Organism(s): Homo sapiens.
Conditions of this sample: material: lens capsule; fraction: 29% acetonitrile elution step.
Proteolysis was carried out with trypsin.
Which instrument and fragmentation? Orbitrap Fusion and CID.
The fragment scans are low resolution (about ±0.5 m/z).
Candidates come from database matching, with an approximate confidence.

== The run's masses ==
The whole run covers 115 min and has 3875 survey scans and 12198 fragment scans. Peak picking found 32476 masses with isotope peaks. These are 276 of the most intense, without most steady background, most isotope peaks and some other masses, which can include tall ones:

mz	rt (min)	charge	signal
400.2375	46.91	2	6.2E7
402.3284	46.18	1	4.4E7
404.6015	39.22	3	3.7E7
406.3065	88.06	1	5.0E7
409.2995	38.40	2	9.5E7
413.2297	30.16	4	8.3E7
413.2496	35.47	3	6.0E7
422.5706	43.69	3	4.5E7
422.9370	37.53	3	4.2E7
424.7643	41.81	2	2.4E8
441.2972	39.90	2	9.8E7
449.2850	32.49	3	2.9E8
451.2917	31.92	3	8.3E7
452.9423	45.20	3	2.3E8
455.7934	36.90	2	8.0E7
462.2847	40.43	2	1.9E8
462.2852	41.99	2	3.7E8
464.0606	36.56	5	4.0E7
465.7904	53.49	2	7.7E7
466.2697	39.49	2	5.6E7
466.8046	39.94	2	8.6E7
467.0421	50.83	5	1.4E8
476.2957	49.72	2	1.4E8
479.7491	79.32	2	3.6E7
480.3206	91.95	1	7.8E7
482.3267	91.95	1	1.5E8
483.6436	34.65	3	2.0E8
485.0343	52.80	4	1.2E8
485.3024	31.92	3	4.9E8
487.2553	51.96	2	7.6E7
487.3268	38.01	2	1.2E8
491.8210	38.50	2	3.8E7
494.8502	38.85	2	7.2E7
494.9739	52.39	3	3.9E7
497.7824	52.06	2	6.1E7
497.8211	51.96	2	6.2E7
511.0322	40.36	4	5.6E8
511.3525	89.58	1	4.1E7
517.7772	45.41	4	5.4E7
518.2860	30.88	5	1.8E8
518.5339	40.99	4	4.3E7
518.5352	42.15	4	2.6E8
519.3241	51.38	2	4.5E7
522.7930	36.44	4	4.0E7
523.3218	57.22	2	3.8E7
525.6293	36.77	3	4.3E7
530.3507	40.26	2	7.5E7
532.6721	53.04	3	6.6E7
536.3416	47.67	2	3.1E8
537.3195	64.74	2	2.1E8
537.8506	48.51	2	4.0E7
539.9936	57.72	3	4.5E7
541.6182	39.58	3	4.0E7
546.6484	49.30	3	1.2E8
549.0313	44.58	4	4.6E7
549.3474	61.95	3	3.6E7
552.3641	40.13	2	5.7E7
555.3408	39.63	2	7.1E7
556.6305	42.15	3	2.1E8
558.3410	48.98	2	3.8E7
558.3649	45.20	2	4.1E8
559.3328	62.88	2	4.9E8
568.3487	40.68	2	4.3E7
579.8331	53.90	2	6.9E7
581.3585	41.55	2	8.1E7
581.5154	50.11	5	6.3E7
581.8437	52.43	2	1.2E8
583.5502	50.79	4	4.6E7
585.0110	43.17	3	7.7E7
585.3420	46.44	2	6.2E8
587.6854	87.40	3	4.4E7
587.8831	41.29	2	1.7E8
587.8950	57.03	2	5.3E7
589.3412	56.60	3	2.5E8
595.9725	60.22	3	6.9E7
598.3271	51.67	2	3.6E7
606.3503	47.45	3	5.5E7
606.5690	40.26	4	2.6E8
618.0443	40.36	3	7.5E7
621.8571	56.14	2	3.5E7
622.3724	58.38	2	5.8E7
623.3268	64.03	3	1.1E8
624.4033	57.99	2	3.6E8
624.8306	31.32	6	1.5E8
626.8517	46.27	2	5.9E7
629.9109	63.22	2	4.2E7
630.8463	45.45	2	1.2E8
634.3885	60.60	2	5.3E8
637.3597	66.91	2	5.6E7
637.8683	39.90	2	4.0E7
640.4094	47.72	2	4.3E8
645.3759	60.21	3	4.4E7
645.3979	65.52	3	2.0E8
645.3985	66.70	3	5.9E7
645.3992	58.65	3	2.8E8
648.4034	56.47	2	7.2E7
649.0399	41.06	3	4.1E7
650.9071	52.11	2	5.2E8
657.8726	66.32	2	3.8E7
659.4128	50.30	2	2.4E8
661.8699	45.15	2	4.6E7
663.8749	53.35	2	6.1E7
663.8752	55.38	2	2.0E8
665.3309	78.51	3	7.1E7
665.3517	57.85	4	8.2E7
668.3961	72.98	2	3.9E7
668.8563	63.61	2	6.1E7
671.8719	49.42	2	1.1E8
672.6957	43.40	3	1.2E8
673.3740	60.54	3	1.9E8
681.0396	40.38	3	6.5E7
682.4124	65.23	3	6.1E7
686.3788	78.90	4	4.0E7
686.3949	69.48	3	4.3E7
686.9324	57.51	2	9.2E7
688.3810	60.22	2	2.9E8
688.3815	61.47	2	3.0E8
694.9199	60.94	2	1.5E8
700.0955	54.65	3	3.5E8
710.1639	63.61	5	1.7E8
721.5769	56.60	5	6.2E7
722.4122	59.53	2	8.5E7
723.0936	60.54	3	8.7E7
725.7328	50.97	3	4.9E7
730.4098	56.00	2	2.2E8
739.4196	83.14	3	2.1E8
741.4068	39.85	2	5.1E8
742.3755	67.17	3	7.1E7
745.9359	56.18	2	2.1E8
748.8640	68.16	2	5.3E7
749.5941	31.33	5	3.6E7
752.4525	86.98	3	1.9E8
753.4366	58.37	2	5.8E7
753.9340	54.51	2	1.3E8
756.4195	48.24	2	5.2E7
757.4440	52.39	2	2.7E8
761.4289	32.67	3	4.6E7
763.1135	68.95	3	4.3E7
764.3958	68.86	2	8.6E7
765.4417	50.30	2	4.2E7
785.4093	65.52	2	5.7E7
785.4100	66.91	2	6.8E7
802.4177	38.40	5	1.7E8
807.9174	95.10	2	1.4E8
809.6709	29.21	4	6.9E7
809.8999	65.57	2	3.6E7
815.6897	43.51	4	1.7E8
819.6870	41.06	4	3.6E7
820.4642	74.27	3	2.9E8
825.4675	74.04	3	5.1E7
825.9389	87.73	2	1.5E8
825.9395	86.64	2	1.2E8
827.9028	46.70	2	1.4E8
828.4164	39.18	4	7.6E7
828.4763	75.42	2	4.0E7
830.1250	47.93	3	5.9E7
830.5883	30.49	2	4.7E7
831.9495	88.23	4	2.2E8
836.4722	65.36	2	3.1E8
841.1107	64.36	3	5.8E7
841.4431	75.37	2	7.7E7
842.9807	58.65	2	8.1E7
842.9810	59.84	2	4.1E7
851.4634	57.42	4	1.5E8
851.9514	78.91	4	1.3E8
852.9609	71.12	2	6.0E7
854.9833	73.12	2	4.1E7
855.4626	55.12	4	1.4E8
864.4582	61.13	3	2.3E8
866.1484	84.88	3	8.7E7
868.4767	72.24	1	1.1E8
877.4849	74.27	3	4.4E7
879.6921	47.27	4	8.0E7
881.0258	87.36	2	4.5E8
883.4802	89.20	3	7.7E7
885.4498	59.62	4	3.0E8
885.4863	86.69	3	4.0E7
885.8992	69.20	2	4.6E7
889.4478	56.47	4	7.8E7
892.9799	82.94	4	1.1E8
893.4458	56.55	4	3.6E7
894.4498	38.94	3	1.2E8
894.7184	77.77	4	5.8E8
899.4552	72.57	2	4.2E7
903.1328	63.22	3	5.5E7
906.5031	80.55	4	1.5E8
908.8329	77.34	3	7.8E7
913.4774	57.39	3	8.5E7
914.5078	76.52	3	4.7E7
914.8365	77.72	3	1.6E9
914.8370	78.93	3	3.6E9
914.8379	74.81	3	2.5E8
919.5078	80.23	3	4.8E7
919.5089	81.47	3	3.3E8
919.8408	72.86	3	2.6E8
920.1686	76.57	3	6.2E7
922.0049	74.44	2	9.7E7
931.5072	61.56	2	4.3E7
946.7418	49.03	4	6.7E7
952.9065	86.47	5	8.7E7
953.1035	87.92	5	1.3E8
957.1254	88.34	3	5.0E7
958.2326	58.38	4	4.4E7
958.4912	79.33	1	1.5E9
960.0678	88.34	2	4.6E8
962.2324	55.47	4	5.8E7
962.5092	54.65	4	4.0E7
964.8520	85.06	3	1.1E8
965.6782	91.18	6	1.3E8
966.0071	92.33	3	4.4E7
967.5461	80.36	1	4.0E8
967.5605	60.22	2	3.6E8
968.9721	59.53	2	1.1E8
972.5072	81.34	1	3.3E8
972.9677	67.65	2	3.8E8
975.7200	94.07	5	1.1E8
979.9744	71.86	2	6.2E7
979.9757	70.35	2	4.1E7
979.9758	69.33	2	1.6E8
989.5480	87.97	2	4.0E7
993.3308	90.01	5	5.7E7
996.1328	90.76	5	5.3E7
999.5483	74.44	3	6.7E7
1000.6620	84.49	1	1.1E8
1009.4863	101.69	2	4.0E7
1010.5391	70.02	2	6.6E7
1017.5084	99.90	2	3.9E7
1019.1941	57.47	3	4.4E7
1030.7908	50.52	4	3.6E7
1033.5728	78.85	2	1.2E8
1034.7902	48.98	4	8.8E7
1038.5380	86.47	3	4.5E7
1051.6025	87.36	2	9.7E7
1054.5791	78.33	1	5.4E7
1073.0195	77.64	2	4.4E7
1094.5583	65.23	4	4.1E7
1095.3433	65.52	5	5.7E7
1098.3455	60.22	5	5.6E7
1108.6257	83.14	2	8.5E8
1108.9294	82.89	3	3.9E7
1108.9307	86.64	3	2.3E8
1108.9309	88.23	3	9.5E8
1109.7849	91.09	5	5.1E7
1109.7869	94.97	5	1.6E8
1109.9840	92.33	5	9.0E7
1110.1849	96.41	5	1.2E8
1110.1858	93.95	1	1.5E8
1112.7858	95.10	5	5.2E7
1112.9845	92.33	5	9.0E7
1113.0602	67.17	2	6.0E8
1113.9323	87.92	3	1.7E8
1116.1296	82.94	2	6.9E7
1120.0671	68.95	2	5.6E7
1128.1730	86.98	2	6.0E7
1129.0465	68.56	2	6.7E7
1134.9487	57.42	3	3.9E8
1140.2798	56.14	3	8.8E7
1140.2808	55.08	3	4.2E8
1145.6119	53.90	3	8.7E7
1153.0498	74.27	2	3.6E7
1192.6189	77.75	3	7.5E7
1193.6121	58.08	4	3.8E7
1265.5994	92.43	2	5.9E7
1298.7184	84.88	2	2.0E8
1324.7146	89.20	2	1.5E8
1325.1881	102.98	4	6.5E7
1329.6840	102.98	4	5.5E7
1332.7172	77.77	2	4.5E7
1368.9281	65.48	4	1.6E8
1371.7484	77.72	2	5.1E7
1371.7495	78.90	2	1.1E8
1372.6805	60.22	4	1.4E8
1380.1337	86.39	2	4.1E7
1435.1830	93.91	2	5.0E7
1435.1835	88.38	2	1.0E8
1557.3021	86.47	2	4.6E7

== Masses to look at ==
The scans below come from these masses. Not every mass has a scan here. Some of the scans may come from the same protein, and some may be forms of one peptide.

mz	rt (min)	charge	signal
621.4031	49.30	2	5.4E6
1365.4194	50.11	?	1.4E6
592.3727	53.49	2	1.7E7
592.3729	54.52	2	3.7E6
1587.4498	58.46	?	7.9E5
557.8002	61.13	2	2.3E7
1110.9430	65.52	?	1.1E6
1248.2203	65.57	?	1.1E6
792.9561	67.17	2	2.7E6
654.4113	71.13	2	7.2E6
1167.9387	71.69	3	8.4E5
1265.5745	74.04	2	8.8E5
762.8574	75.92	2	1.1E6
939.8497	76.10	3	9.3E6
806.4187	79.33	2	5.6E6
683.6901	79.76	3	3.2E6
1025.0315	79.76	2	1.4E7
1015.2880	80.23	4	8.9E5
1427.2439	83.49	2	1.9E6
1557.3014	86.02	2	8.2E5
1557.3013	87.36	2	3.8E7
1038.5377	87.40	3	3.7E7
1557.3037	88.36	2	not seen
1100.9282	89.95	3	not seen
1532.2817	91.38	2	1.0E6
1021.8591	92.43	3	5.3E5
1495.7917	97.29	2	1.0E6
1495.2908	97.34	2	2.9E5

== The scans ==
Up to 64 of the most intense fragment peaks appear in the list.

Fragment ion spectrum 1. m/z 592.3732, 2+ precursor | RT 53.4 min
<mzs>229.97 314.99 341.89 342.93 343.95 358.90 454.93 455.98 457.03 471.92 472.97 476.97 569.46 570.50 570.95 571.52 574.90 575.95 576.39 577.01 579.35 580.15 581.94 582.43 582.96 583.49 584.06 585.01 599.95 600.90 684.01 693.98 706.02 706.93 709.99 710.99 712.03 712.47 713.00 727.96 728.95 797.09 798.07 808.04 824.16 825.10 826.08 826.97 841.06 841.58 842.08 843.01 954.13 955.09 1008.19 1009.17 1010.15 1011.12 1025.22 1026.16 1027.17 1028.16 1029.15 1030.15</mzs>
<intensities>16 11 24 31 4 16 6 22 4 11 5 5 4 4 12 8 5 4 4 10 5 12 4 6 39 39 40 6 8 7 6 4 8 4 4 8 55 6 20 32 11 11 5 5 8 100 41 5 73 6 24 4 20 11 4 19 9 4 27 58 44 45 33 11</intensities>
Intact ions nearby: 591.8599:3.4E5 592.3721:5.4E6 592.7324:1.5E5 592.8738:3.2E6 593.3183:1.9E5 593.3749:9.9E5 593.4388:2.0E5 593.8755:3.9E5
Rank 1: (tmt)-LLQQLPSR, 98%
From: Leucine-rich repeat LGI family member 4 (LGI4, Q8N135)
Explained peaks: {"b5": 825.10, "y7": 841.06, "b4": 712.03, "b5 isotope": 826.08, "b3": 584.06, "parent-H2O++": 582.96, "y6": 727.96, "b1": 342.93, "y3-NH3": 341.89, "b2": 455.98, "b7": 1009.17, "y3": 358.90, "y4": 471.92, "y6 isotope": 728.95, "a1": 314.99, "b7 isotope": 1010.15, "y6-NH3": 710.99, "y7-NH3": 824.16, "y5": 599.95, "b3 isotope": 585.01, "y4-NH3": 454.93, "b5-NH3": 808.04, "y4 isotope": 472.97, "b2 isotope": 457.03, "y5-H2O": 581.94, "b4-H2O": 693.98, "y6-H2O": 709.99}

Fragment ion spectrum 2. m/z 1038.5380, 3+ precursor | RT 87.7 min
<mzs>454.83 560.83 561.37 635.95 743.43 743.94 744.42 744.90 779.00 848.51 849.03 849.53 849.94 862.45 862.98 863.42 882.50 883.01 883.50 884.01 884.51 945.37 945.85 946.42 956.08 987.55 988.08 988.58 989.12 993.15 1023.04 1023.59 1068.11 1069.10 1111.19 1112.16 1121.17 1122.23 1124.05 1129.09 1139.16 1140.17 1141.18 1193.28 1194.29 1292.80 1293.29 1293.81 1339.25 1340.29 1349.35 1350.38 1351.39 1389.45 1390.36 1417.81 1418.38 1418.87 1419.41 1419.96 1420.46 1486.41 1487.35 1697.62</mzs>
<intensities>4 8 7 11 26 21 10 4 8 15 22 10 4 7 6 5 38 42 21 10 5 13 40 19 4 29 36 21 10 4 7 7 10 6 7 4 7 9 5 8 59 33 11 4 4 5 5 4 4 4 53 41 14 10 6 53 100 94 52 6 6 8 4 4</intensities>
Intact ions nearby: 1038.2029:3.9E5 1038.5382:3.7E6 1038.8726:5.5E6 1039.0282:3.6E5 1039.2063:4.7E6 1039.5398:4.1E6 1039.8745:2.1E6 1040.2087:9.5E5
Rank 1: (tmt)-SYWLSTTAPLPM(ox)MPVAEDEIK(tmt)PY, 40%; else (tmt)-SYWLSTTAPLPMM(ox)PVAEDEIK(tmt)PY, 40%; else (tmt)-SYWLSTTAPLP(ox)MMPVAEDEIK(tmt)PY, 15%
From: Collagen alpha-2(IV) chain (COL4A2, P08572)
Explained peaks under the best match: {"b21++": 1418.38, "b8": 1139.16, "b10": 1349.35, "y13++": 883.01, "b10 isotope": 1350.38, "y15++": 988.08, "b8 isotope": 1140.17, "y3": 635.95, "y10": 1389.45, "b7": 1068.11, "y7": 1122.23, "b4": 779.00, "b8-H2O": 1121.17, "y10 isotope": 1390.36, "b7 isotope": 1069.10, "y8": 1193.28, "y6": 993.15}

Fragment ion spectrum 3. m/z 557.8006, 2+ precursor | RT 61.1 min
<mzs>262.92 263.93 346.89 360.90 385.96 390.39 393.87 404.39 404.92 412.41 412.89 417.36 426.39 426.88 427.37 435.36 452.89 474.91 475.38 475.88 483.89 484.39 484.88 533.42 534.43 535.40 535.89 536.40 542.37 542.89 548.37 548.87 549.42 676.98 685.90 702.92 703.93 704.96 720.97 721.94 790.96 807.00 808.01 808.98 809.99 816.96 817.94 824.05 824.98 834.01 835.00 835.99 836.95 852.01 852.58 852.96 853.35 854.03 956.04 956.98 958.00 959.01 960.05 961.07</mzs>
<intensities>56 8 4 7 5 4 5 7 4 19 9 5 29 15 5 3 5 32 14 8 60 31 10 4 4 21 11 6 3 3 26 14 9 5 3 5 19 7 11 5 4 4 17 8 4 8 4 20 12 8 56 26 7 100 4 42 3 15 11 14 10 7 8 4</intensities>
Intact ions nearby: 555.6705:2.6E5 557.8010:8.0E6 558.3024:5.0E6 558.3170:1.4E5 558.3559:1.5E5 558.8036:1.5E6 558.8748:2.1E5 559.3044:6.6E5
Rank 1: (tmt)-RFSTMPF, 85%; else anything else, 15%
From: Collagen alpha-2(IV) chain (COL4A2, P08572) (or a close relative)
Explained peaks: {"b5": 852.01, "y2": 262.92, "b6++": 474.91, "parent-H2O++": 548.37, "b4": 720.97, "y3": 393.87, "b1": 385.96, "b4 isotope": 721.94}

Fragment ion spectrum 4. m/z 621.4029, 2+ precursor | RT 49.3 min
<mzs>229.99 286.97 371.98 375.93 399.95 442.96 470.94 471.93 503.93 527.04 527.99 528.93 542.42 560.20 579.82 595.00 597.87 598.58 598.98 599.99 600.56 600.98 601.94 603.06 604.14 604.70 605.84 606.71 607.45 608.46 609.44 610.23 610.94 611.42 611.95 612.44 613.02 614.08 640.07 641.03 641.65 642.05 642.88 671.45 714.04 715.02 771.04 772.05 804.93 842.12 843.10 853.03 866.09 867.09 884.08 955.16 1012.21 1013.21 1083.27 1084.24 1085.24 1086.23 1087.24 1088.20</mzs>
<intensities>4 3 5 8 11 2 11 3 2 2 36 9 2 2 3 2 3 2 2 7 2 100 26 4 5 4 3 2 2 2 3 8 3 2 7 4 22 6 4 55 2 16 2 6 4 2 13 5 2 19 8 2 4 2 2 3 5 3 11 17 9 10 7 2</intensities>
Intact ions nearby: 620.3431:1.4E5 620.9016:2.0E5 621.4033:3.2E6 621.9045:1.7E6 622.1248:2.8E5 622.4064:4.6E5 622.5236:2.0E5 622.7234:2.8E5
Rank 1: (tmt)-GIAGIPQK(tmt), 98%
From: Collagen alpha-2(IV) chain (COL4A2, P08572)
Explained peaks: {"y3": 600.98, "b5": 641.03, "b4": 527.99, "y3 isotope": 601.94, "y6": 842.12, "y5": 771.04, "b2": 399.95, "b3": 470.94, "b4 isotope": 528.93, "y6 isotope": 843.10, "y1": 375.93, "a2": 371.98, "y5 isotope": 772.05, "y4": 714.04, "b7": 866.09, "b1": 286.97, "b3 isotope": 471.93, "y2": 503.93, "y4 isotope": 715.02, "b7 isotope": 867.09, "a3": 442.96}

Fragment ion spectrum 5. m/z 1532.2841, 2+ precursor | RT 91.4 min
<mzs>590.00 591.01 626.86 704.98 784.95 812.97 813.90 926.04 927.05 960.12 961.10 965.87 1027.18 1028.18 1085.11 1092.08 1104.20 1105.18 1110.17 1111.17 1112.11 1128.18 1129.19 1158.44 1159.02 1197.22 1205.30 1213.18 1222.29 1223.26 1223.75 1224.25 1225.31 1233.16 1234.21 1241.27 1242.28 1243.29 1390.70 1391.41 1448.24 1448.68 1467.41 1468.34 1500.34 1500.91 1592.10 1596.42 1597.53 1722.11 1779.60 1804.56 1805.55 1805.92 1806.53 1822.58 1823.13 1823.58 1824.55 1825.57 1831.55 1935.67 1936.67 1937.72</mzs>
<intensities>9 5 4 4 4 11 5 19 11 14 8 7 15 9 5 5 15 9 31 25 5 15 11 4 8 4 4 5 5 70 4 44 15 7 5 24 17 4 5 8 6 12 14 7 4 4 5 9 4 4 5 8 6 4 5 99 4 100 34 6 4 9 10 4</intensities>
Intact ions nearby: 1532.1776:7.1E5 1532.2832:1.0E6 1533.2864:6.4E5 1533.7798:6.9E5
Rank 1: (tmt)-YSFWLTTIPEQ(deam)SFQ(deam)GSPSADTLK(tmt), 85%; else anything else, 15%
From: Collagen alpha-2(IV) chain (COL4A2, P08572)
Explained peaks: {"y15": 1822.58, "b8-H2O": 1223.26, "b7-H2O": 1110.17, "b7-H2O isotope": 1111.17, "b8": 1241.27, "b5": 926.04, "b8 isotope": 1242.28, "y9": 1104.20, "b6": 1027.18, "b7": 1128.18, "b10 or y12": 1467.41, "y7": 960.12, "b7 isotope": 1129.19, "b5 isotope": 927.05, "b4": 812.97, "y16 isotope": 1936.67, "b6 isotope": 1028.18, "y13 or b11": 1596.42, "y3": 590.00, "y16": 1935.67, "y9 isotope": 1105.18, "y15-H2O": 1804.56, "y7 isotope": 961.10, "y10": 1233.16, "b4 isotope": 813.90, "y10 isotope": 1234.21, "a4": 784.95, "b3": 626.86, "y4": 704.98}

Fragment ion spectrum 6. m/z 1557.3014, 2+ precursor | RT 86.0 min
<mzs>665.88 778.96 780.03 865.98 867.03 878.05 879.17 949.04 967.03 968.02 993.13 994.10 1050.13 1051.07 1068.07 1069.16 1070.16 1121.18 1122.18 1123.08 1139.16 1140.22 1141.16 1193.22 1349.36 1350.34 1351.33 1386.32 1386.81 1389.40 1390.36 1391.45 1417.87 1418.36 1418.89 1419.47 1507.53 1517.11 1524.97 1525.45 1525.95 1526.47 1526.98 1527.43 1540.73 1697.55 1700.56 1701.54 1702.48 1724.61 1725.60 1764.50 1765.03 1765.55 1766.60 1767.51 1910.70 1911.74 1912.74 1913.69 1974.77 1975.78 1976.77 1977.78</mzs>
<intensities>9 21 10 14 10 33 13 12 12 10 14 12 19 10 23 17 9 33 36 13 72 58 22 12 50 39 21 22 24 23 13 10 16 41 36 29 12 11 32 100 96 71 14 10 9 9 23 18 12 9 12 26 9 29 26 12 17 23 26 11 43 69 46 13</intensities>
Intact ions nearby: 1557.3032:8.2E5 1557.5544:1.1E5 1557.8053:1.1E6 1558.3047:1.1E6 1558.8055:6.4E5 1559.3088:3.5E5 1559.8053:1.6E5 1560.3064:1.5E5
Rank 1: (tmt)-SYWLSTTAPLPM(ox)MPVAEDEIK(tmt)PY, 45%; else (tmt)-SYWLSTTAPLPMM(ox)PVAEDEIK(tmt)PY, 45%; else (tmt)-SYWLSTTAPLP(ox)MMPVAEDEIK(tmt)PY, 10%
From: Collagen alpha-2(IV) chain (COL4A2, P08572)
Explained peaks under the best match: {"b8": 1139.16, "b8 isotope": 1140.22, "b10": 1349.36, "y15": 1974.77, "b10 isotope": 1350.34, "y7": 1122.18, "b8-H2O": 1121.18, "y5": 878.05, "y13": 1764.50, "y10": 1389.40, "b7": 1068.07, "b4": 778.96, "b7-H2O": 1050.13, "b7 isotope": 1069.16, "b5": 865.98, "y6": 993.13, "y10 isotope": 1390.36, "y7 isotope": 1123.08, "y5 isotope": 879.17, "b6-H2O": 949.04, "y8": 1193.22, "b6": 967.03, "b4 isotope": 780.03, "b7-H2O isotope": 1051.07, "b13": 1724.61, "b3": 665.88}

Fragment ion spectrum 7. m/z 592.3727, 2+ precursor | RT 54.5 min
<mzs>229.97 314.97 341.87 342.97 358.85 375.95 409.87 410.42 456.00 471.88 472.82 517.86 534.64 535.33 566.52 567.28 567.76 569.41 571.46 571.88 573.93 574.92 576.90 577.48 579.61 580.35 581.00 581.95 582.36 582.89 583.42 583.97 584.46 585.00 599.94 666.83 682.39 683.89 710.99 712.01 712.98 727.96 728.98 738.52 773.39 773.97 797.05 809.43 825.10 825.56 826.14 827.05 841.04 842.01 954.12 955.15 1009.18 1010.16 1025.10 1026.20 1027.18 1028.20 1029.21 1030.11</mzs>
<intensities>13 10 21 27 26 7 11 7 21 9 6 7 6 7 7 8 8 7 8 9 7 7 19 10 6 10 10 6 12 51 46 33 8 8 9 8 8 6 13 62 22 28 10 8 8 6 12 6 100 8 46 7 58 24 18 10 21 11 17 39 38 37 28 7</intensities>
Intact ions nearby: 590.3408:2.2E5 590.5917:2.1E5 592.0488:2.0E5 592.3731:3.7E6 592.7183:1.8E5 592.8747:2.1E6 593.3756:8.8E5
Same precursor as scan 1. Recurring here: scan 1's b4, b5, b7, y3, y4, y5, y6 and y7.
Rank 1: (tmt)-LLQQLPSR, 98%
From: Leucine-rich repeat LGI family member 4 (LGI4, Q8N135)
Explained peaks: {"b5": 825.10, "b4": 712.01, "y7": 841.04, "parent-H2O++": 582.89, "y6": 727.96, "b1": 342.97, "y3": 358.85, "y7 isotope": 842.01, "b4 isotope": 712.98, "y3-NH3": 341.87, "b7": 1009.18, "b2": 456.00, "y6-NH3": 710.99, "b7 isotope": 1010.16, "y6 isotope": 728.98, "a1": 314.97, "y4": 471.88, "y5": 599.94}

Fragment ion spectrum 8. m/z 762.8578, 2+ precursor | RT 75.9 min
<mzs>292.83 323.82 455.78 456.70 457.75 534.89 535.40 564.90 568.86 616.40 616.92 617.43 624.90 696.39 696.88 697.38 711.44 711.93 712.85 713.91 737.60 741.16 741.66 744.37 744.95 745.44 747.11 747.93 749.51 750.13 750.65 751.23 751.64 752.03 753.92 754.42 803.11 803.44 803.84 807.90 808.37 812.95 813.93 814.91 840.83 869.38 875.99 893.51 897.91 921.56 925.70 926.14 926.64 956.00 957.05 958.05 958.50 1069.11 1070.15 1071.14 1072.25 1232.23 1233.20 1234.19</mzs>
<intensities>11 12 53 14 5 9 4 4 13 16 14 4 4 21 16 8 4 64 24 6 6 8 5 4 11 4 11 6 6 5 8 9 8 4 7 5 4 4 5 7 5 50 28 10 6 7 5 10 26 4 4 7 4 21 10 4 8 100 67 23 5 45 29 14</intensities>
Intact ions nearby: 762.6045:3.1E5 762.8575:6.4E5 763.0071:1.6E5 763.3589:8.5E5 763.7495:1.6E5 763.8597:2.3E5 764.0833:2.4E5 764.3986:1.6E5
Rank 1: (tmt)-FSTM(ox)PFIYC(cam)N, 45%; else (tmt)-FSTM(ox)PFLYC(cam)N, 45%; else (tmt)-FSTMP(ox)FIYC(cam)N, 5%
From: Collagen alpha-2(IV) chain (COL4A2, P08572) (or a close relative)
Explained peaks under the best match: {"b7": 1069.11, "b7 isotope": 1070.15, "b4": 711.93, "y3": 455.78, "y6": 812.95, "b8": 1232.23, "b8 isotope": 1233.20, "y6 isotope": 813.93, "b4 isotope": 712.85, "b6": 956.00, "y3 isotope": 456.70, "y4": 568.86, "y2": 292.83, "b6 isotope": 957.05, "b3": 564.90}

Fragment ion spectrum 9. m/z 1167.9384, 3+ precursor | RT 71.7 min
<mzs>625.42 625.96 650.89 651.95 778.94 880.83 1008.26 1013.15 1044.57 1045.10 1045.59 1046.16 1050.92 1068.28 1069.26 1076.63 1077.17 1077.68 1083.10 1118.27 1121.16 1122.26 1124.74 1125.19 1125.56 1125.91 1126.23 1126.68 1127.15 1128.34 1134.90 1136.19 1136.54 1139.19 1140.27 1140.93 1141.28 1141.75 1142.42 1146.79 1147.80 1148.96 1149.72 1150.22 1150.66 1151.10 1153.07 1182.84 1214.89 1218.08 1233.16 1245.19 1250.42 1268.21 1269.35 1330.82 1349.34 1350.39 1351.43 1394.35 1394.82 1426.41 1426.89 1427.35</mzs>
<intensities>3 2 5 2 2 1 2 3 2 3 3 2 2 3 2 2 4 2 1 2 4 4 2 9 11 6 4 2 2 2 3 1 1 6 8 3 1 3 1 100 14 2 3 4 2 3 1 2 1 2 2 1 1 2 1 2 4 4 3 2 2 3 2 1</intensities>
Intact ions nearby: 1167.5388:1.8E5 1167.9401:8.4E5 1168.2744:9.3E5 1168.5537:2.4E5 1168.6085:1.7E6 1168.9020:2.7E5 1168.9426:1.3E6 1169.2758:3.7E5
Rank 1: unidentified

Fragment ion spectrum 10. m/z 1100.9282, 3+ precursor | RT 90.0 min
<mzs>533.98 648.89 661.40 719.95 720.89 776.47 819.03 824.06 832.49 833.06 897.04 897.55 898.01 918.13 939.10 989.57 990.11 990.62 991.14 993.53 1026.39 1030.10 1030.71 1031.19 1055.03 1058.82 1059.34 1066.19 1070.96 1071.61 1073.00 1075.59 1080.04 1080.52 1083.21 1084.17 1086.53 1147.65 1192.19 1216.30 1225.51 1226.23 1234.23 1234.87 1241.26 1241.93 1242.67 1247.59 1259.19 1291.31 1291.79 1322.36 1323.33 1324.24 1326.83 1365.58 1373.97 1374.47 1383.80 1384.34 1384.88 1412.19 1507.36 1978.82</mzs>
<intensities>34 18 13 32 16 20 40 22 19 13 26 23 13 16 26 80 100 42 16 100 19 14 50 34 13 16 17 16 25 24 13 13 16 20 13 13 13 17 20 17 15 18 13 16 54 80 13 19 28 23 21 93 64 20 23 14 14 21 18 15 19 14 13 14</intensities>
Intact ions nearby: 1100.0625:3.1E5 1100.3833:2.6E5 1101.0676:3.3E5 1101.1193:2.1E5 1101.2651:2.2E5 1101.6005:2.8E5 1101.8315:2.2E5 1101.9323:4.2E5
Rank 1: (tmt)-LLRPN(deam)DAELLWLEGQPC(cam)FVVADASK(tmt), 80%; else anything else, 20%
From: Leucine-rich repeat LGI family member 4 (LGI4, Q8N135), if the peptide is right
Explained peaks: {"b15++": 990.11, "y10": 1322.36, "b19++": 1241.93, "y10 isotope": 1323.33, "y6": 819.03, "y3": 533.98, "y5": 719.95, "b13++": 897.04, "b6": 939.10, "b20++": 1291.31, "b21++": 1326.83, "b5": 824.06, "b18++": 1192.19, "b12++": 832.49, "y4": 648.89, "b22++": 1383.80, "y7": 918.13, "y5 isotope": 720.89, "y9": 1225.51, "b15": 1978.82, "b10": 1365.58, "y12": 1507.36, "b9-H2O": 1234.23, "y10++": 661.40}

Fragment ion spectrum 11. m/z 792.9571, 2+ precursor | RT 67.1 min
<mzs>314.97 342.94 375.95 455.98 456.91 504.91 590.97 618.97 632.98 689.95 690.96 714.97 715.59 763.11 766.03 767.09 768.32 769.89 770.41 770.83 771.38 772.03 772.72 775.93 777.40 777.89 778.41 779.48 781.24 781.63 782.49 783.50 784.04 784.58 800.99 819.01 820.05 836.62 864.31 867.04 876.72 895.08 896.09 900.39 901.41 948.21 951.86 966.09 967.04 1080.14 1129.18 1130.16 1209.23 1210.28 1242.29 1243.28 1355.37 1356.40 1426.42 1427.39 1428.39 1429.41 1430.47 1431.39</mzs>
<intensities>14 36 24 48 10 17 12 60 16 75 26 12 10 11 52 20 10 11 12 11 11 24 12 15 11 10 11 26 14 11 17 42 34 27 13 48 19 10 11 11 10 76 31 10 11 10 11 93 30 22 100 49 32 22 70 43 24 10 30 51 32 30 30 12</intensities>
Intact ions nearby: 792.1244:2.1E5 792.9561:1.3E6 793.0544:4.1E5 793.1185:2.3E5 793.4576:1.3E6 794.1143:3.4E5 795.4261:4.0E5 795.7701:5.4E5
Rank 1: (tmt)-LLYFEGQEK(tmt), 99%
From: Collagen alpha-2(IV) chain (COL4A2, P08572)
Explained peaks: {"y7": 1129.18, "y6": 966.09, "b5": 895.08, "y4": 689.95, "y8": 1242.29, "b3": 618.97, "b4": 766.03, "y7 isotope": 1130.16, "y5": 819.01, "b2": 455.98, "y8 isotope": 1243.28, "parent-H2O++": 783.50, "b1": 342.94, "b8": 1209.23, "b5 isotope": 896.09, "y6 isotope": 967.04, "y4 isotope": 690.96, "y1": 375.95, "b8 isotope": 1210.28, "b7": 1080.14, "b4 isotope": 767.09, "y5 isotope": 820.05, "y2": 504.91, "y3": 632.98, "a1": 314.97, "a3": 590.97, "b2 isotope": 456.91}

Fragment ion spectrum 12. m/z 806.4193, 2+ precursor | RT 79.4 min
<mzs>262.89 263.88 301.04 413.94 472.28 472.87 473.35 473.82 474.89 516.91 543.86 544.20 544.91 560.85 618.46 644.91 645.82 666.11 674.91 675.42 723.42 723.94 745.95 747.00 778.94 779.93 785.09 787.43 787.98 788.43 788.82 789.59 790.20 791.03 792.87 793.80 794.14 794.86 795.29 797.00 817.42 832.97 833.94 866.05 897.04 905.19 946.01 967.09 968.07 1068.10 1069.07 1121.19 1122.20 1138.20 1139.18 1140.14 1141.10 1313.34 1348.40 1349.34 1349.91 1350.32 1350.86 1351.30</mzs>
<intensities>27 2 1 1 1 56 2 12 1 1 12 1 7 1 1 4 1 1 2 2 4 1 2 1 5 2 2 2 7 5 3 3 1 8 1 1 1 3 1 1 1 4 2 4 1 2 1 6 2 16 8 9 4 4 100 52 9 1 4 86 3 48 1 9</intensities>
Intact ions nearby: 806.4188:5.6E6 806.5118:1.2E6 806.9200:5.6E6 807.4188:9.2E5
Rank 1: (tmt)-SYWLSTTAPIPM(ox), 40%; else (tmt)-SYWLSTTAPLPM(ox), 40%; else (tmt)-SYWLSTTAPIP(ox)M, 20%
From: Collagen alpha-2(IV) chain (COL4A2, P08572) (or a close relative)
Explained peaks under the best match: {"b8": 1139.18, "b10": 1349.34, "y4": 472.87, "b8 isotope": 1140.14, "y2": 262.89, "b7": 1068.10, "y5": 543.86, "b8-H2O": 1121.19, "b7 isotope": 1069.07, "b6": 967.09, "b4": 778.94, "b5": 866.05, "y8": 832.97, "y6": 644.91, "b4 isotope": 779.93, "b6 isotope": 968.07, "y8 isotope": 833.94, "y6 isotope": 645.82}

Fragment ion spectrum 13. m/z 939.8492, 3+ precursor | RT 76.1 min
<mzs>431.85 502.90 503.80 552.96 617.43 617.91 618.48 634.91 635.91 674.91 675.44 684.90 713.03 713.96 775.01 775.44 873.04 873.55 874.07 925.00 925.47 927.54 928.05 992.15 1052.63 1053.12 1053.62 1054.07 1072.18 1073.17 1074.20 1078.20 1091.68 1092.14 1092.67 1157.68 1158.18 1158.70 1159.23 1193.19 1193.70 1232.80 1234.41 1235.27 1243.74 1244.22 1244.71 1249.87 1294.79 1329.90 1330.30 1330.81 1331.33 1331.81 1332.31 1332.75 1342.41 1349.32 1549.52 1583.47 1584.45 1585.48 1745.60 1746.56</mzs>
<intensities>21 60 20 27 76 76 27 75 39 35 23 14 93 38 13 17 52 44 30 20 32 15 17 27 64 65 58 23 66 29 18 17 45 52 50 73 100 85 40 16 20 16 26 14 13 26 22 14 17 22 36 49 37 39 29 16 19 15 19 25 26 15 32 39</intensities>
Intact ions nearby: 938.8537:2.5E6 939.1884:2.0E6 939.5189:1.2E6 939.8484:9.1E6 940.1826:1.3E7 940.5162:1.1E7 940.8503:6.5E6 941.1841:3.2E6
Rank 1: (tmt)-TTAPLPMMPVAEDEIK(tmt)PYISR, 99%
From: Collagen alpha-2(IV) chain (COL4A2, P08572)
Explained peaks: {"y18++": 1158.18, "b5": 713.03, "y5 or b10++": 634.91, "b8": 1072.18, "y16++": 1053.12, "b3": 502.90, "y13++": 873.04, "b16++": 1092.14, "y13 isotope": 1746.56, "b5 isotope": 713.96, "y13": 1745.60, "b8 isotope": 1073.17, "y6": 992.15, "y7++": 552.96, "b13 isotope": 1584.45, "y8": 1234.41, "y20++": 1244.22, "b13": 1583.47, "b2": 431.85, "b3 isotope": 503.80, "y19++": 1193.70, "y11": 1549.52, "y11++": 775.44, "y9": 1349.32, "y8 isotope": 1235.27}

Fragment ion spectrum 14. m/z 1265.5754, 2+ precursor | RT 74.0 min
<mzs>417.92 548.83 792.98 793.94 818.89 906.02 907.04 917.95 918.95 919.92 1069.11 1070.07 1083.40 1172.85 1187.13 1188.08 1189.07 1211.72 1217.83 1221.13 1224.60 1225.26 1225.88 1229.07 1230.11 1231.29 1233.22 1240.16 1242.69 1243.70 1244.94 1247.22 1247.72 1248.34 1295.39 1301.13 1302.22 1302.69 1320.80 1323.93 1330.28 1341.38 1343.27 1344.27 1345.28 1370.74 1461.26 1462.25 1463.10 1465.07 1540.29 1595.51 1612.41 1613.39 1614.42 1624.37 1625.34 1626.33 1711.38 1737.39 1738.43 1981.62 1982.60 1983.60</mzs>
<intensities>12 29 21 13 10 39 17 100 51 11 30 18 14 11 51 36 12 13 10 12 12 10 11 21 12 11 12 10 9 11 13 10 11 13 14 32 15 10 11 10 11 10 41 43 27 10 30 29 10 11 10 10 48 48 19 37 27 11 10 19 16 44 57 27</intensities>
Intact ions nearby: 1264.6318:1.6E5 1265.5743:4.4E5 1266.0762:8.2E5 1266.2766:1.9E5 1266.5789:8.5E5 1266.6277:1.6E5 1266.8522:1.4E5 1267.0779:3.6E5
Rank 1: (tmt)-STMPFLYC(cam)NPGDVC(cam)YYASR, 99%
From: Collagen alpha-2(IV) chain (COL4A2, P08572)
Explained peaks: {"y7": 917.95, "y16 isotope": 1982.60, "y10": 1187.13, "y7 isotope": 918.95, "b12": 1612.41, "b12 isotope": 1613.39, "y16": 1981.62, "b9": 1343.27, "b6": 906.02, "y13": 1624.37, "y10 isotope": 1188.08, "y11": 1301.13, "y12": 1461.26, "b7": 1069.11, "b3": 548.83, "y12 isotope": 1462.25, "y13 isotope": 1625.34, "b5": 792.98, "y14": 1737.39, "b7 isotope": 1070.07, "b6 isotope": 907.04, "y14 isotope": 1738.43, "y11 isotope": 1302.22, "b5 isotope": 793.94, "b2": 417.92, "y6": 818.89, "b13": 1711.38}

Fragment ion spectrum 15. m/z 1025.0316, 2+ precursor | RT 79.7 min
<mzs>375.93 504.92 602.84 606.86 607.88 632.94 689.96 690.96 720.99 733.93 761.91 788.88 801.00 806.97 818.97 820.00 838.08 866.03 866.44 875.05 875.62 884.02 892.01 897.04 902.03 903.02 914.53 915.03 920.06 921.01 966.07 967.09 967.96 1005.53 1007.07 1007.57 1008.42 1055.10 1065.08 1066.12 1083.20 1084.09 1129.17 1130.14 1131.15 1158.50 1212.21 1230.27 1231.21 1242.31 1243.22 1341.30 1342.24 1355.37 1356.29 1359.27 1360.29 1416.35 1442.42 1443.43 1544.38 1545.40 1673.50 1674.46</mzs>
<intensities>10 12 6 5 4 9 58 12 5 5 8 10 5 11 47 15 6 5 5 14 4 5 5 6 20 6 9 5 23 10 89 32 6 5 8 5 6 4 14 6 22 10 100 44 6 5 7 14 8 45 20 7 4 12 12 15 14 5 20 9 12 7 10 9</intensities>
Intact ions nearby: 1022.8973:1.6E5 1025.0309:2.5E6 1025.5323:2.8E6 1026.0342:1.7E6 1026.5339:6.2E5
Against scan 11, this peptide measures about 464.15 Da heavier. Recurring here: scan 11's y1, y2, y3, y4, y5, y6, y7 and y8. Shifted by that mass: that scan's b1 to 806.97 (b7 here), b2 to 920.06 (b8 here), b3 to 1083.20 (b9 here), b4 to 1230.27 (b10 here), b5 to 1359.27 (b11 here).
Rank 1: LWSGYSLLYFEGQEK(tmt), 99%
From: Collagen alpha-2(IV) chain (COL4A2, P08572)
Explained peaks: {"y7": 1129.17, "y6": 966.07, "y4": 689.96, "y5": 818.97, "y8": 1242.31, "y7 isotope": 1130.14, "y6 isotope": 967.09, "b8": 920.06, "b9": 1083.20, "b8-H2O": 902.03, "y10": 1442.42, "y8 isotope": 1243.22, "b11": 1359.27, "y5 isotope": 820.00, "b10": 1230.27, "b9-H2O": 1065.08, "b11 isotope": 1360.29, "y13++": 875.05, "y9": 1355.37, "y2": 504.92, "b13": 1544.38, "y4 isotope": 690.96, "y9 isotope": 1356.29, "b7": 806.97, "b9 isotope": 1084.09, "b14": 1673.50, "y1": 375.93, "b8 isotope": 921.01, "b14 isotope": 1674.46, "y10 isotope": 1443.43, "y3": 632.94, "b10 isotope": 1231.21, "b11-H2O": 1341.30, "b10-H2O": 1212.21, "b13 isotope": 1545.40, "b9-H2O isotope": 1066.12, "b8-H2O isotope": 903.02, "b5": 606.86, "y13-H2O++": 866.03, "y5-H2O": 801.00, "b12": 1416.35, "b11-H2O isotope": 1342.24, "a9": 1055.10}

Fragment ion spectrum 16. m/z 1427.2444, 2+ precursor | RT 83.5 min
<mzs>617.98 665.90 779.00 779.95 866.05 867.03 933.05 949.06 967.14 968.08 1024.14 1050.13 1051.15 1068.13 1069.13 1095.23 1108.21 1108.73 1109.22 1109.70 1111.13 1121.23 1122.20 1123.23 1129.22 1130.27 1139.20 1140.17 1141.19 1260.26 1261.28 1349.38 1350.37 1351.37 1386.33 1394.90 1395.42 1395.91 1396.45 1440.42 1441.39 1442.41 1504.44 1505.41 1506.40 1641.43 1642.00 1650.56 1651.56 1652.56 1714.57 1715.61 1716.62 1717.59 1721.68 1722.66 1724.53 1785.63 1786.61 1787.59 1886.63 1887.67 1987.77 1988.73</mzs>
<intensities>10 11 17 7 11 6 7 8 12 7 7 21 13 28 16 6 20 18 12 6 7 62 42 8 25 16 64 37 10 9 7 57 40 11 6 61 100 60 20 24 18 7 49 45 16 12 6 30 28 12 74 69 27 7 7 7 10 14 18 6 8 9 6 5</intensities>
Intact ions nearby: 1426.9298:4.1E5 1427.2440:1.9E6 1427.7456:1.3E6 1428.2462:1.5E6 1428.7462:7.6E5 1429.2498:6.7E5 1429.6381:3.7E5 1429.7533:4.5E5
Rank 1: (tmt)-SYWLSTTAPLPM(ox)MPVAEDEIK(tmt), 50%; else (tmt)-SYWLSTTAPLPMM(ox)PVAEDEIK(tmt), 30%; else (tmt)-SYWLSTTAPLP(ox)MMPVAEDEIK(tmt), 15%
From: Collagen alpha-2(IV) chain (COL4A2, P08572)
Explained peaks under the best match: {"y13": 1714.57, "y13 isotope": 1715.61, "b8": 1139.20, "b8-H2O": 1121.23, "b10": 1349.38, "y11": 1504.44, "y11 isotope": 1505.41, "b8-H2O isotope": 1122.20, "b10 isotope": 1350.37, "b8 isotope": 1140.17, "b7": 1068.13, "y8": 1129.22, "b7-H2O": 1050.13, "y14 isotope": 1786.61, "b4": 779.00, "y8 isotope": 1130.27, "b7 isotope": 1069.13, "y14": 1785.63, "b7-H2O isotope": 1051.15, "b6": 967.14, "b5": 866.05, "b3": 665.90, "y3": 617.98, "b13": 1724.53, "y15 isotope": 1887.67, "y9": 1260.26, "y15": 1886.63, "b6-H2O": 949.06, "b6 isotope": 968.08, "y6": 933.05, "b4 isotope": 779.95, "y9 isotope": 1261.28, "b5 isotope": 867.03, "y16": 1987.77, "y16 isotope": 1988.73}

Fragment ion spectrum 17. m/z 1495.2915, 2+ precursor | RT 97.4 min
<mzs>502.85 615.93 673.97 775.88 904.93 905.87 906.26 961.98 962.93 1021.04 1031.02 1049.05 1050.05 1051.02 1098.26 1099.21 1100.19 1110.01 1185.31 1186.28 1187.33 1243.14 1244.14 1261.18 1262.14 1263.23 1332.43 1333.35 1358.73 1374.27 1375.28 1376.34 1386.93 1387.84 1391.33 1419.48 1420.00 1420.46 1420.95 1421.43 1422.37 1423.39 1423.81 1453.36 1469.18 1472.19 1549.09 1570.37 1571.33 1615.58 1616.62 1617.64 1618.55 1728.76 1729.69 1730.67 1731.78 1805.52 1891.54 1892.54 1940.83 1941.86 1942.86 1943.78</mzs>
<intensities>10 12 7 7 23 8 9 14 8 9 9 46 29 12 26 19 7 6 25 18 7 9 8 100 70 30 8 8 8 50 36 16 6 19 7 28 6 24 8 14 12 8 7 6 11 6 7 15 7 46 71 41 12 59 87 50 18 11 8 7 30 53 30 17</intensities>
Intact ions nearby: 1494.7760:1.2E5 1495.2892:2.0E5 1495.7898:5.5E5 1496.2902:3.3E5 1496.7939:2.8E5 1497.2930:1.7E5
Rank 1: (tmt)-DSALC(cam)EGSPDLPVSFSPTLLSLSLVR, 95%
From: Leucine-rich repeat LGI family member 4 (LGI4, Q8N135)
Explained peaks: {"b10": 1261.18, "b10 isotope": 1262.14, "y16": 1728.76, "b11": 1374.27, "b8": 1049.05, "y15": 1615.58, "b11 isotope": 1375.28, "y18": 1940.83, "b8 isotope": 1050.05, "y13": 1419.48, "y10": 1098.26, "y11": 1185.31, "b6": 904.93, "y10 isotope": 1099.21, "y11 isotope": 1186.28, "b13": 1570.37, "b7": 961.98, "b4": 615.93, "b3": 502.85, "b8-H2O": 1031.02, "b10-H2O": 1243.14, "a8": 1021.04, "b10-H2O isotope": 1244.14, "b7 isotope": 962.93, "b16": 1891.54, "y12": 1332.43, "y12 isotope": 1333.35, "b6 isotope": 905.87, "b13 isotope": 1571.33, "b5": 775.88, "b16 isotope": 1892.54, "y6": 673.97, "b12-H2O": 1453.36}

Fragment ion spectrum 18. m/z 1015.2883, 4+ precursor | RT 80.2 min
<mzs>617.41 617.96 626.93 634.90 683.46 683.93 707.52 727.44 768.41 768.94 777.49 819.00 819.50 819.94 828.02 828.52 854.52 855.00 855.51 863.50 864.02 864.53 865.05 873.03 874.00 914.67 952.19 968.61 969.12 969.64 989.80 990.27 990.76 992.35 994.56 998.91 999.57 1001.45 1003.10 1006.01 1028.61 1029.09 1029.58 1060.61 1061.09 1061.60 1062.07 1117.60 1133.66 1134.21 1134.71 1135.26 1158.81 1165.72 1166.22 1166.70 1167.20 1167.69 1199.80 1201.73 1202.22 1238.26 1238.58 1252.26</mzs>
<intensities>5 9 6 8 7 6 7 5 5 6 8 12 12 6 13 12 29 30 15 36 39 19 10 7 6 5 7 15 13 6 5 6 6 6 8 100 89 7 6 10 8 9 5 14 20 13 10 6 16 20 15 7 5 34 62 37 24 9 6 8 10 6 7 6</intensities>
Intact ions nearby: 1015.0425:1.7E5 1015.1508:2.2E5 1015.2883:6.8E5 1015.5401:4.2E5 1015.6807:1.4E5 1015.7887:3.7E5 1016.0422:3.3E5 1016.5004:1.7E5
Rank 1: (tmt)-N(deam)DK(tmt)SYWLSTTAPLPM(ox)MPVAEDEIK(tmt)PYISR isolated at M+1, 60%; else (tmt)-NDK(tmt)SYWLSTTAPLPMM(ox)PVAEDEIK(tmt)PYISR isolated at M+2, 5%; else anything else, 35%
From: Collagen alpha-2(IV) chain (COL4A2, P08572), if the peptide is right
Explained peaks under the best match: {"y18++": 1166.22, "b11++": 864.02, "y16++": 1061.09, "b13++": 969.12, "b10++": 828.52, "y8++": 617.96, "y19++": 1201.73, "y20++": 1252.26, "y17++": 1117.60, "y5-H2O": 617.41}

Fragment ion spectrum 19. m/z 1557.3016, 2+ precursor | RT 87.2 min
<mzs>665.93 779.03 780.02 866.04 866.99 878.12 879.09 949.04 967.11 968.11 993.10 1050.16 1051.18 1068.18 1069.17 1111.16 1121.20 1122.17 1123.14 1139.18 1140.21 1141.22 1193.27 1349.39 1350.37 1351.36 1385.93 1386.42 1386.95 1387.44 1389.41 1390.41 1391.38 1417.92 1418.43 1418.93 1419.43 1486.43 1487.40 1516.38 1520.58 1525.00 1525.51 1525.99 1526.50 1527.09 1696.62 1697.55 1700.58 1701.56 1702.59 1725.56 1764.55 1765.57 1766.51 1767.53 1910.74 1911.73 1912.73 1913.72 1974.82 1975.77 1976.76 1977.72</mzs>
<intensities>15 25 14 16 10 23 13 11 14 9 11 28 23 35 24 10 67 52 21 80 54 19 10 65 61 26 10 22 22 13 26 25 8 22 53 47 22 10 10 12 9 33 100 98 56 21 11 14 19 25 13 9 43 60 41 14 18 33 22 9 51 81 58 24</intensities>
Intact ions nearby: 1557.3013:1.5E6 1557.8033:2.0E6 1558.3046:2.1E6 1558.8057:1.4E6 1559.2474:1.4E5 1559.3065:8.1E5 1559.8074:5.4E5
Rank 1: (tmt)-SYWLSTTAPLPM(ox)MPVAEDEIK(tmt)PY, 45%; else (tmt)-SYWLSTTAPLPMM(ox)PVAEDEIK(tmt)PY, 40%; else (tmt)-SYWLSTTAPLP(ox)MMPVAEDEIK(tmt)PY, 10%
From: Collagen alpha-2(IV) chain (COL4A2, P08572)
Explained peaks under the best match: {"b8": 1139.18, "b8-H2O": 1121.20, "b10": 1349.39, "b10 isotope": 1350.37, "b8 isotope": 1140.21, "y15": 1974.82, "y13": 1764.55, "b7": 1068.18, "b7-H2O": 1050.16, "y10": 1389.41, "y10 isotope": 1390.41, "b4": 779.03, "b7 isotope": 1069.17, "y5": 878.12, "b7-H2O isotope": 1051.18, "b21++": 1417.92, "b5": 866.04, "b3": 665.93, "b6": 967.11, "b4 isotope": 780.02, "y5 isotope": 879.09, "b6-H2O": 949.04, "y6": 993.10, "y8": 1193.27, "a8": 1111.16, "b5 isotope": 866.99, "b6 isotope": 968.11, "y11": 1520.58}

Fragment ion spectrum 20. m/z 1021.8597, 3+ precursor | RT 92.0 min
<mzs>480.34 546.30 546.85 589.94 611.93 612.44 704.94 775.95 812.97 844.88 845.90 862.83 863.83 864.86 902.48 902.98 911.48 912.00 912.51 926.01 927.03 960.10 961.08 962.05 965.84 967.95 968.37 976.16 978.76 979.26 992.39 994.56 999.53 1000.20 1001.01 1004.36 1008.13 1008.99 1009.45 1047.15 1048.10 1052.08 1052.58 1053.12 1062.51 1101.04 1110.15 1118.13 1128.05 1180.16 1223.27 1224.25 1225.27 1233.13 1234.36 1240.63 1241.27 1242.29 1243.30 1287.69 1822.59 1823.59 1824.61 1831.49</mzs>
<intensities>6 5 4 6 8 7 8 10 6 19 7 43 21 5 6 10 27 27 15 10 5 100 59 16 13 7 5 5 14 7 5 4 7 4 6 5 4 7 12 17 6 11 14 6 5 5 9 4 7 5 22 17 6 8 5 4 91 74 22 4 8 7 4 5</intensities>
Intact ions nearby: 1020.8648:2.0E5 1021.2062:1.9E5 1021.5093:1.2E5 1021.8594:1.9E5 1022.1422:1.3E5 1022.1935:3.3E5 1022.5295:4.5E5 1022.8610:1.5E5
Same neutral mass as scan 5, at another charge. Shared peaks include that scan's b4, b5, b8, y3, y4, y7 and y15.
Rank 1: (tmt)-YSFWLTTIPEQ(deam)SFQ(deam)GSPSADTLK(tmt), 75%; else anything else, 25%
From: Collagen alpha-2(IV) chain (COL4A2, P08572), if the peptide is right
Explained peaks: {"y7": 960.10, "b8": 1241.27, "b8 isotope": 1242.29, "y7 isotope": 961.08, "y15++": 912.00, "b8-H2O": 1223.27, "b8-H2O isotope": 1224.25, "y8": 1047.15, "b16++": 1052.58, "b5": 926.01, "y15-H2O++ or y15-NH3++": 902.98, "b7-H2O": 1110.15, "y15": 1822.59, "y4": 704.94, "y15 isotope": 1823.59, "y3": 589.94, "y8 isotope": 1048.10, "b4": 812.97, "y7++": 480.34, "b5 isotope": 927.03, "y16++": 968.37, "b21++": 1287.69}

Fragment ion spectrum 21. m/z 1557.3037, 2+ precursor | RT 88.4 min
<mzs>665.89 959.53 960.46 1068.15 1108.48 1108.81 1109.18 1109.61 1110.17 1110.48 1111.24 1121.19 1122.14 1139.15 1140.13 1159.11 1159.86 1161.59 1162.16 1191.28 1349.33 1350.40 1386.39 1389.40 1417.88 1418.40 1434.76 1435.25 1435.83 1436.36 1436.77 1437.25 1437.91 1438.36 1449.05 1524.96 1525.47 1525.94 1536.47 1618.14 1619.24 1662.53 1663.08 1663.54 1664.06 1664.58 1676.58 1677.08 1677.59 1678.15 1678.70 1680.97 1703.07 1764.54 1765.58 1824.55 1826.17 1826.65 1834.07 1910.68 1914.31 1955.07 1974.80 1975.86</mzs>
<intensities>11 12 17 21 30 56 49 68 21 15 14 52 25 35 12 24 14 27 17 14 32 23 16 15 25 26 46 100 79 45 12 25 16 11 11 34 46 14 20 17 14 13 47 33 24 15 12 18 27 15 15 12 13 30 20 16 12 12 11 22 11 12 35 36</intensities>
Rank 1: not identified

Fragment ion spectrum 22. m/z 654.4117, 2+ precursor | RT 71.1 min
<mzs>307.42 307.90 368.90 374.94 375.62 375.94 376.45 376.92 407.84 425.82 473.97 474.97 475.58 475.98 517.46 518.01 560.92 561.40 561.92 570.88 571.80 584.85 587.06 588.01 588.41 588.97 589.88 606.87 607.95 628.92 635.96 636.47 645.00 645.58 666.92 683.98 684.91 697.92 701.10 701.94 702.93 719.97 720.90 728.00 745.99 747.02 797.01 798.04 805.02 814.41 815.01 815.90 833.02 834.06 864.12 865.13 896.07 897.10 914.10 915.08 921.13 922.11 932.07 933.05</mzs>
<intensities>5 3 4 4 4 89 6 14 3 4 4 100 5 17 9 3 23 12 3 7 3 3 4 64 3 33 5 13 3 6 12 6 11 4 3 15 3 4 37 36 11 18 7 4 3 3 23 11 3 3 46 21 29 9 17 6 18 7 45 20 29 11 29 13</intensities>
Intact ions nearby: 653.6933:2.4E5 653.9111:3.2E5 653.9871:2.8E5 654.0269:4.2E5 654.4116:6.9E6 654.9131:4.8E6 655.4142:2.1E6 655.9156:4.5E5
Rank 1: SVSIGYLLVK(tmt), 99%
From: Collagen alpha-2(IV) chain (COL4A2, P08572)
Explained peaks: {"y2": 474.97, "y1": 375.94, "y3": 588.01, "b8-H2O": 815.01, "b9-H2O": 914.10, "y4": 701.10, "b9": 932.07, "y6": 921.13, "b8": 833.02, "y8++": 560.92, "b8-H2O isotope": 815.90, "b9-H2O isotope": 915.08, "b7": 719.97, "y5": 864.12, "b6": 606.87, "b9 isotope": 933.05, "y6 isotope": 922.11, "parent-H2O++": 645.00, "y7++": 517.46, "b8 isotope": 834.06, "b7 isotope": 720.90, "y5 isotope": 865.13, "b4-H2O": 368.90, "b5-H2O": 425.82, "b6 isotope": 607.95}

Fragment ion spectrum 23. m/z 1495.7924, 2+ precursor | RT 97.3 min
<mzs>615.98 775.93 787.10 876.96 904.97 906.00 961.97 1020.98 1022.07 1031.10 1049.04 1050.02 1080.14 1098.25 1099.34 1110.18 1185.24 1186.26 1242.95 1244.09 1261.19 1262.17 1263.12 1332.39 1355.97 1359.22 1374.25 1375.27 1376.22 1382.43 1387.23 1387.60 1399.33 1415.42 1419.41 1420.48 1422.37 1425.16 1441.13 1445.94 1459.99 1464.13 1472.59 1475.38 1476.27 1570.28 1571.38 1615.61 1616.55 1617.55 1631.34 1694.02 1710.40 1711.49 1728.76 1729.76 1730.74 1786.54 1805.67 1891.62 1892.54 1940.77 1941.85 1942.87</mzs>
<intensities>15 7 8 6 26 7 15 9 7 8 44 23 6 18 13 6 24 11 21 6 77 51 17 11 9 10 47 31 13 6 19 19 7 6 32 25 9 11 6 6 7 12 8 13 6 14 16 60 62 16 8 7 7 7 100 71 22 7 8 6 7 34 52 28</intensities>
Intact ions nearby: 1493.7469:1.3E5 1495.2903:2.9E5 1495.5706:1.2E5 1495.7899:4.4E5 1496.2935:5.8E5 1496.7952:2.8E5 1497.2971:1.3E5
Rank 1: (tmt)-DSALC(cam)EGSPDLPVSFSPTLLSLSLVR isolated at M+1, 99%
From: Leucine-rich repeat LGI family member 4 (LGI4, Q8N135)
Explained peaks: {"y16": 1728.76, "b10": 1261.19, "y16 isotope": 1729.76, "y15 isotope": 1616.55, "y15": 1615.61, "b10 isotope": 1262.17, "b11": 1374.25, "b8": 1049.04, "y18": 1940.77, "y13": 1419.41, "b11 isotope": 1375.27, "b6": 904.97, "y13 isotope": 1420.48, "y11": 1185.24, "b8 isotope": 1050.02, "y10": 1098.25, "b13 isotope": 1571.38, "b4": 615.98, "b7": 961.97, "b13": 1570.28, "y10 isotope": 1099.34, "y12": 1332.39, "y11 isotope": 1186.26, "y7": 787.10, "b8-H2O": 1031.10, "b16 isotope": 1892.54, "b5": 775.93, "b15-H2O": 1786.54, "b6 isotope": 906.00, "b16": 1891.62, "a6": 876.96}

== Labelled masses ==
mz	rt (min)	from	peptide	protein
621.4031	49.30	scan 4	(tmt)-GIAGIPQK(tmt)	COL4A2
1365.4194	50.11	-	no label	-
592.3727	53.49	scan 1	(tmt)-LLQQLPSR	LGI4
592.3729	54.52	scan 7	(tmt)-LLQQLPSR	LGI4
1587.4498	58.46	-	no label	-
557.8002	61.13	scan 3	(tmt)-RFSTMPF	COL4A2 (or a close relative)
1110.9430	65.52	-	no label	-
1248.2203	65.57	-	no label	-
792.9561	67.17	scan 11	(tmt)-LLYFEGQEK(tmt)	COL4A2
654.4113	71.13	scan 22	SVSIGYLLVK(tmt)	COL4A2
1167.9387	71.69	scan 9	no label	-
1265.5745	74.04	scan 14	(tmt)-STMPFLYC(cam)NPGDVC(cam)YYASR	COL4A2
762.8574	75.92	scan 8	(tmt)-FSTM(ox)PFIYC(cam)N (site uncertain)	COL4A2 (or a close relative)
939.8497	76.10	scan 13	(tmt)-TTAPLPMMPVAEDEIK(tmt)PYISR	COL4A2
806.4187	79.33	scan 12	(tmt)-SYWLSTTAPIPM(ox) (site uncertain)	COL4A2 (or a close relative)
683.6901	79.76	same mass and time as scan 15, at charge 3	LWSGYSLLYFEGQEK(tmt)	COL4A2
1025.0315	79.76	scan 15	LWSGYSLLYFEGQEK(tmt)	COL4A2
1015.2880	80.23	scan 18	(tmt)-N(deam)DK(tmt)SYWLSTTAPLPM(ox)MPVAEDEIK(tmt)PYISR isolated at M+1 (uncertain)	COL4A2, if the peptide is right
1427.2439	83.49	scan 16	(tmt)-SYWLSTTAPLPM(ox)MPVAEDEIK(tmt) (site uncertain)	COL4A2
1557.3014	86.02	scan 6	(tmt)-SYWLSTTAPLPM(ox)MPVAEDEIK(tmt)PY (site uncertain)	COL4A2
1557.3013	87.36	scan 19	(tmt)-SYWLSTTAPLPM(ox)MPVAEDEIK(tmt)PY (site uncertain)	COL4A2
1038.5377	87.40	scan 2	(tmt)-SYWLSTTAPLPM(ox)MPVAEDEIK(tmt)PY (site uncertain)	COL4A2
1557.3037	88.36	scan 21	no label	-
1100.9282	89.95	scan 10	(tmt)-LLRPN(deam)DAELLWLEGQPC(cam)FVVADASK(tmt) (uncertain)	LGI4, if the peptide is right
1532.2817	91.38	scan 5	(tmt)-YSFWLTTIPEQ(deam)SFQ(deam)GSPSADTLK(tmt)	COL4A2
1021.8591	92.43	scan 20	(tmt)-YSFWLTTIPEQ(deam)SFQ(deam)GSPSADTLK(tmt) (uncertain)	COL4A2, if the peptide is right
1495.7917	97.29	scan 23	(tmt)-DSALC(cam)EGSPDLPVSFSPTLLSLSLVR isolated at M+1	LGI4
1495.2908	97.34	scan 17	(tmt)-DSALC(cam)EGSPDLPVSFSPTLLSLSLVR	LGI4

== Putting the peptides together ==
- Scans 1, 7, 17 and 23: 2 peptides of Leucine-rich repeat LGI family member 4 (LGI4, Q8N135). These scans cover residues 36-61 and 444-451 of its 537 residues. Scan 10 may belong here too.
- Scans 2, 3, 4, 5, 6, 8, 11, 12, 13, 14, 15, 16, 19 and 22: 12 peptides of Collagen alpha-2(IV) chain (COL4A2, P08572). These scans cover residues 1389-1396, 1485-1494, 1511-1525, 1540-1560, 1564-1589 and 1672-1694 of its 1712 residues. 3 of the peptides could also come from a close relative. Scans 18 and 20 may belong here too.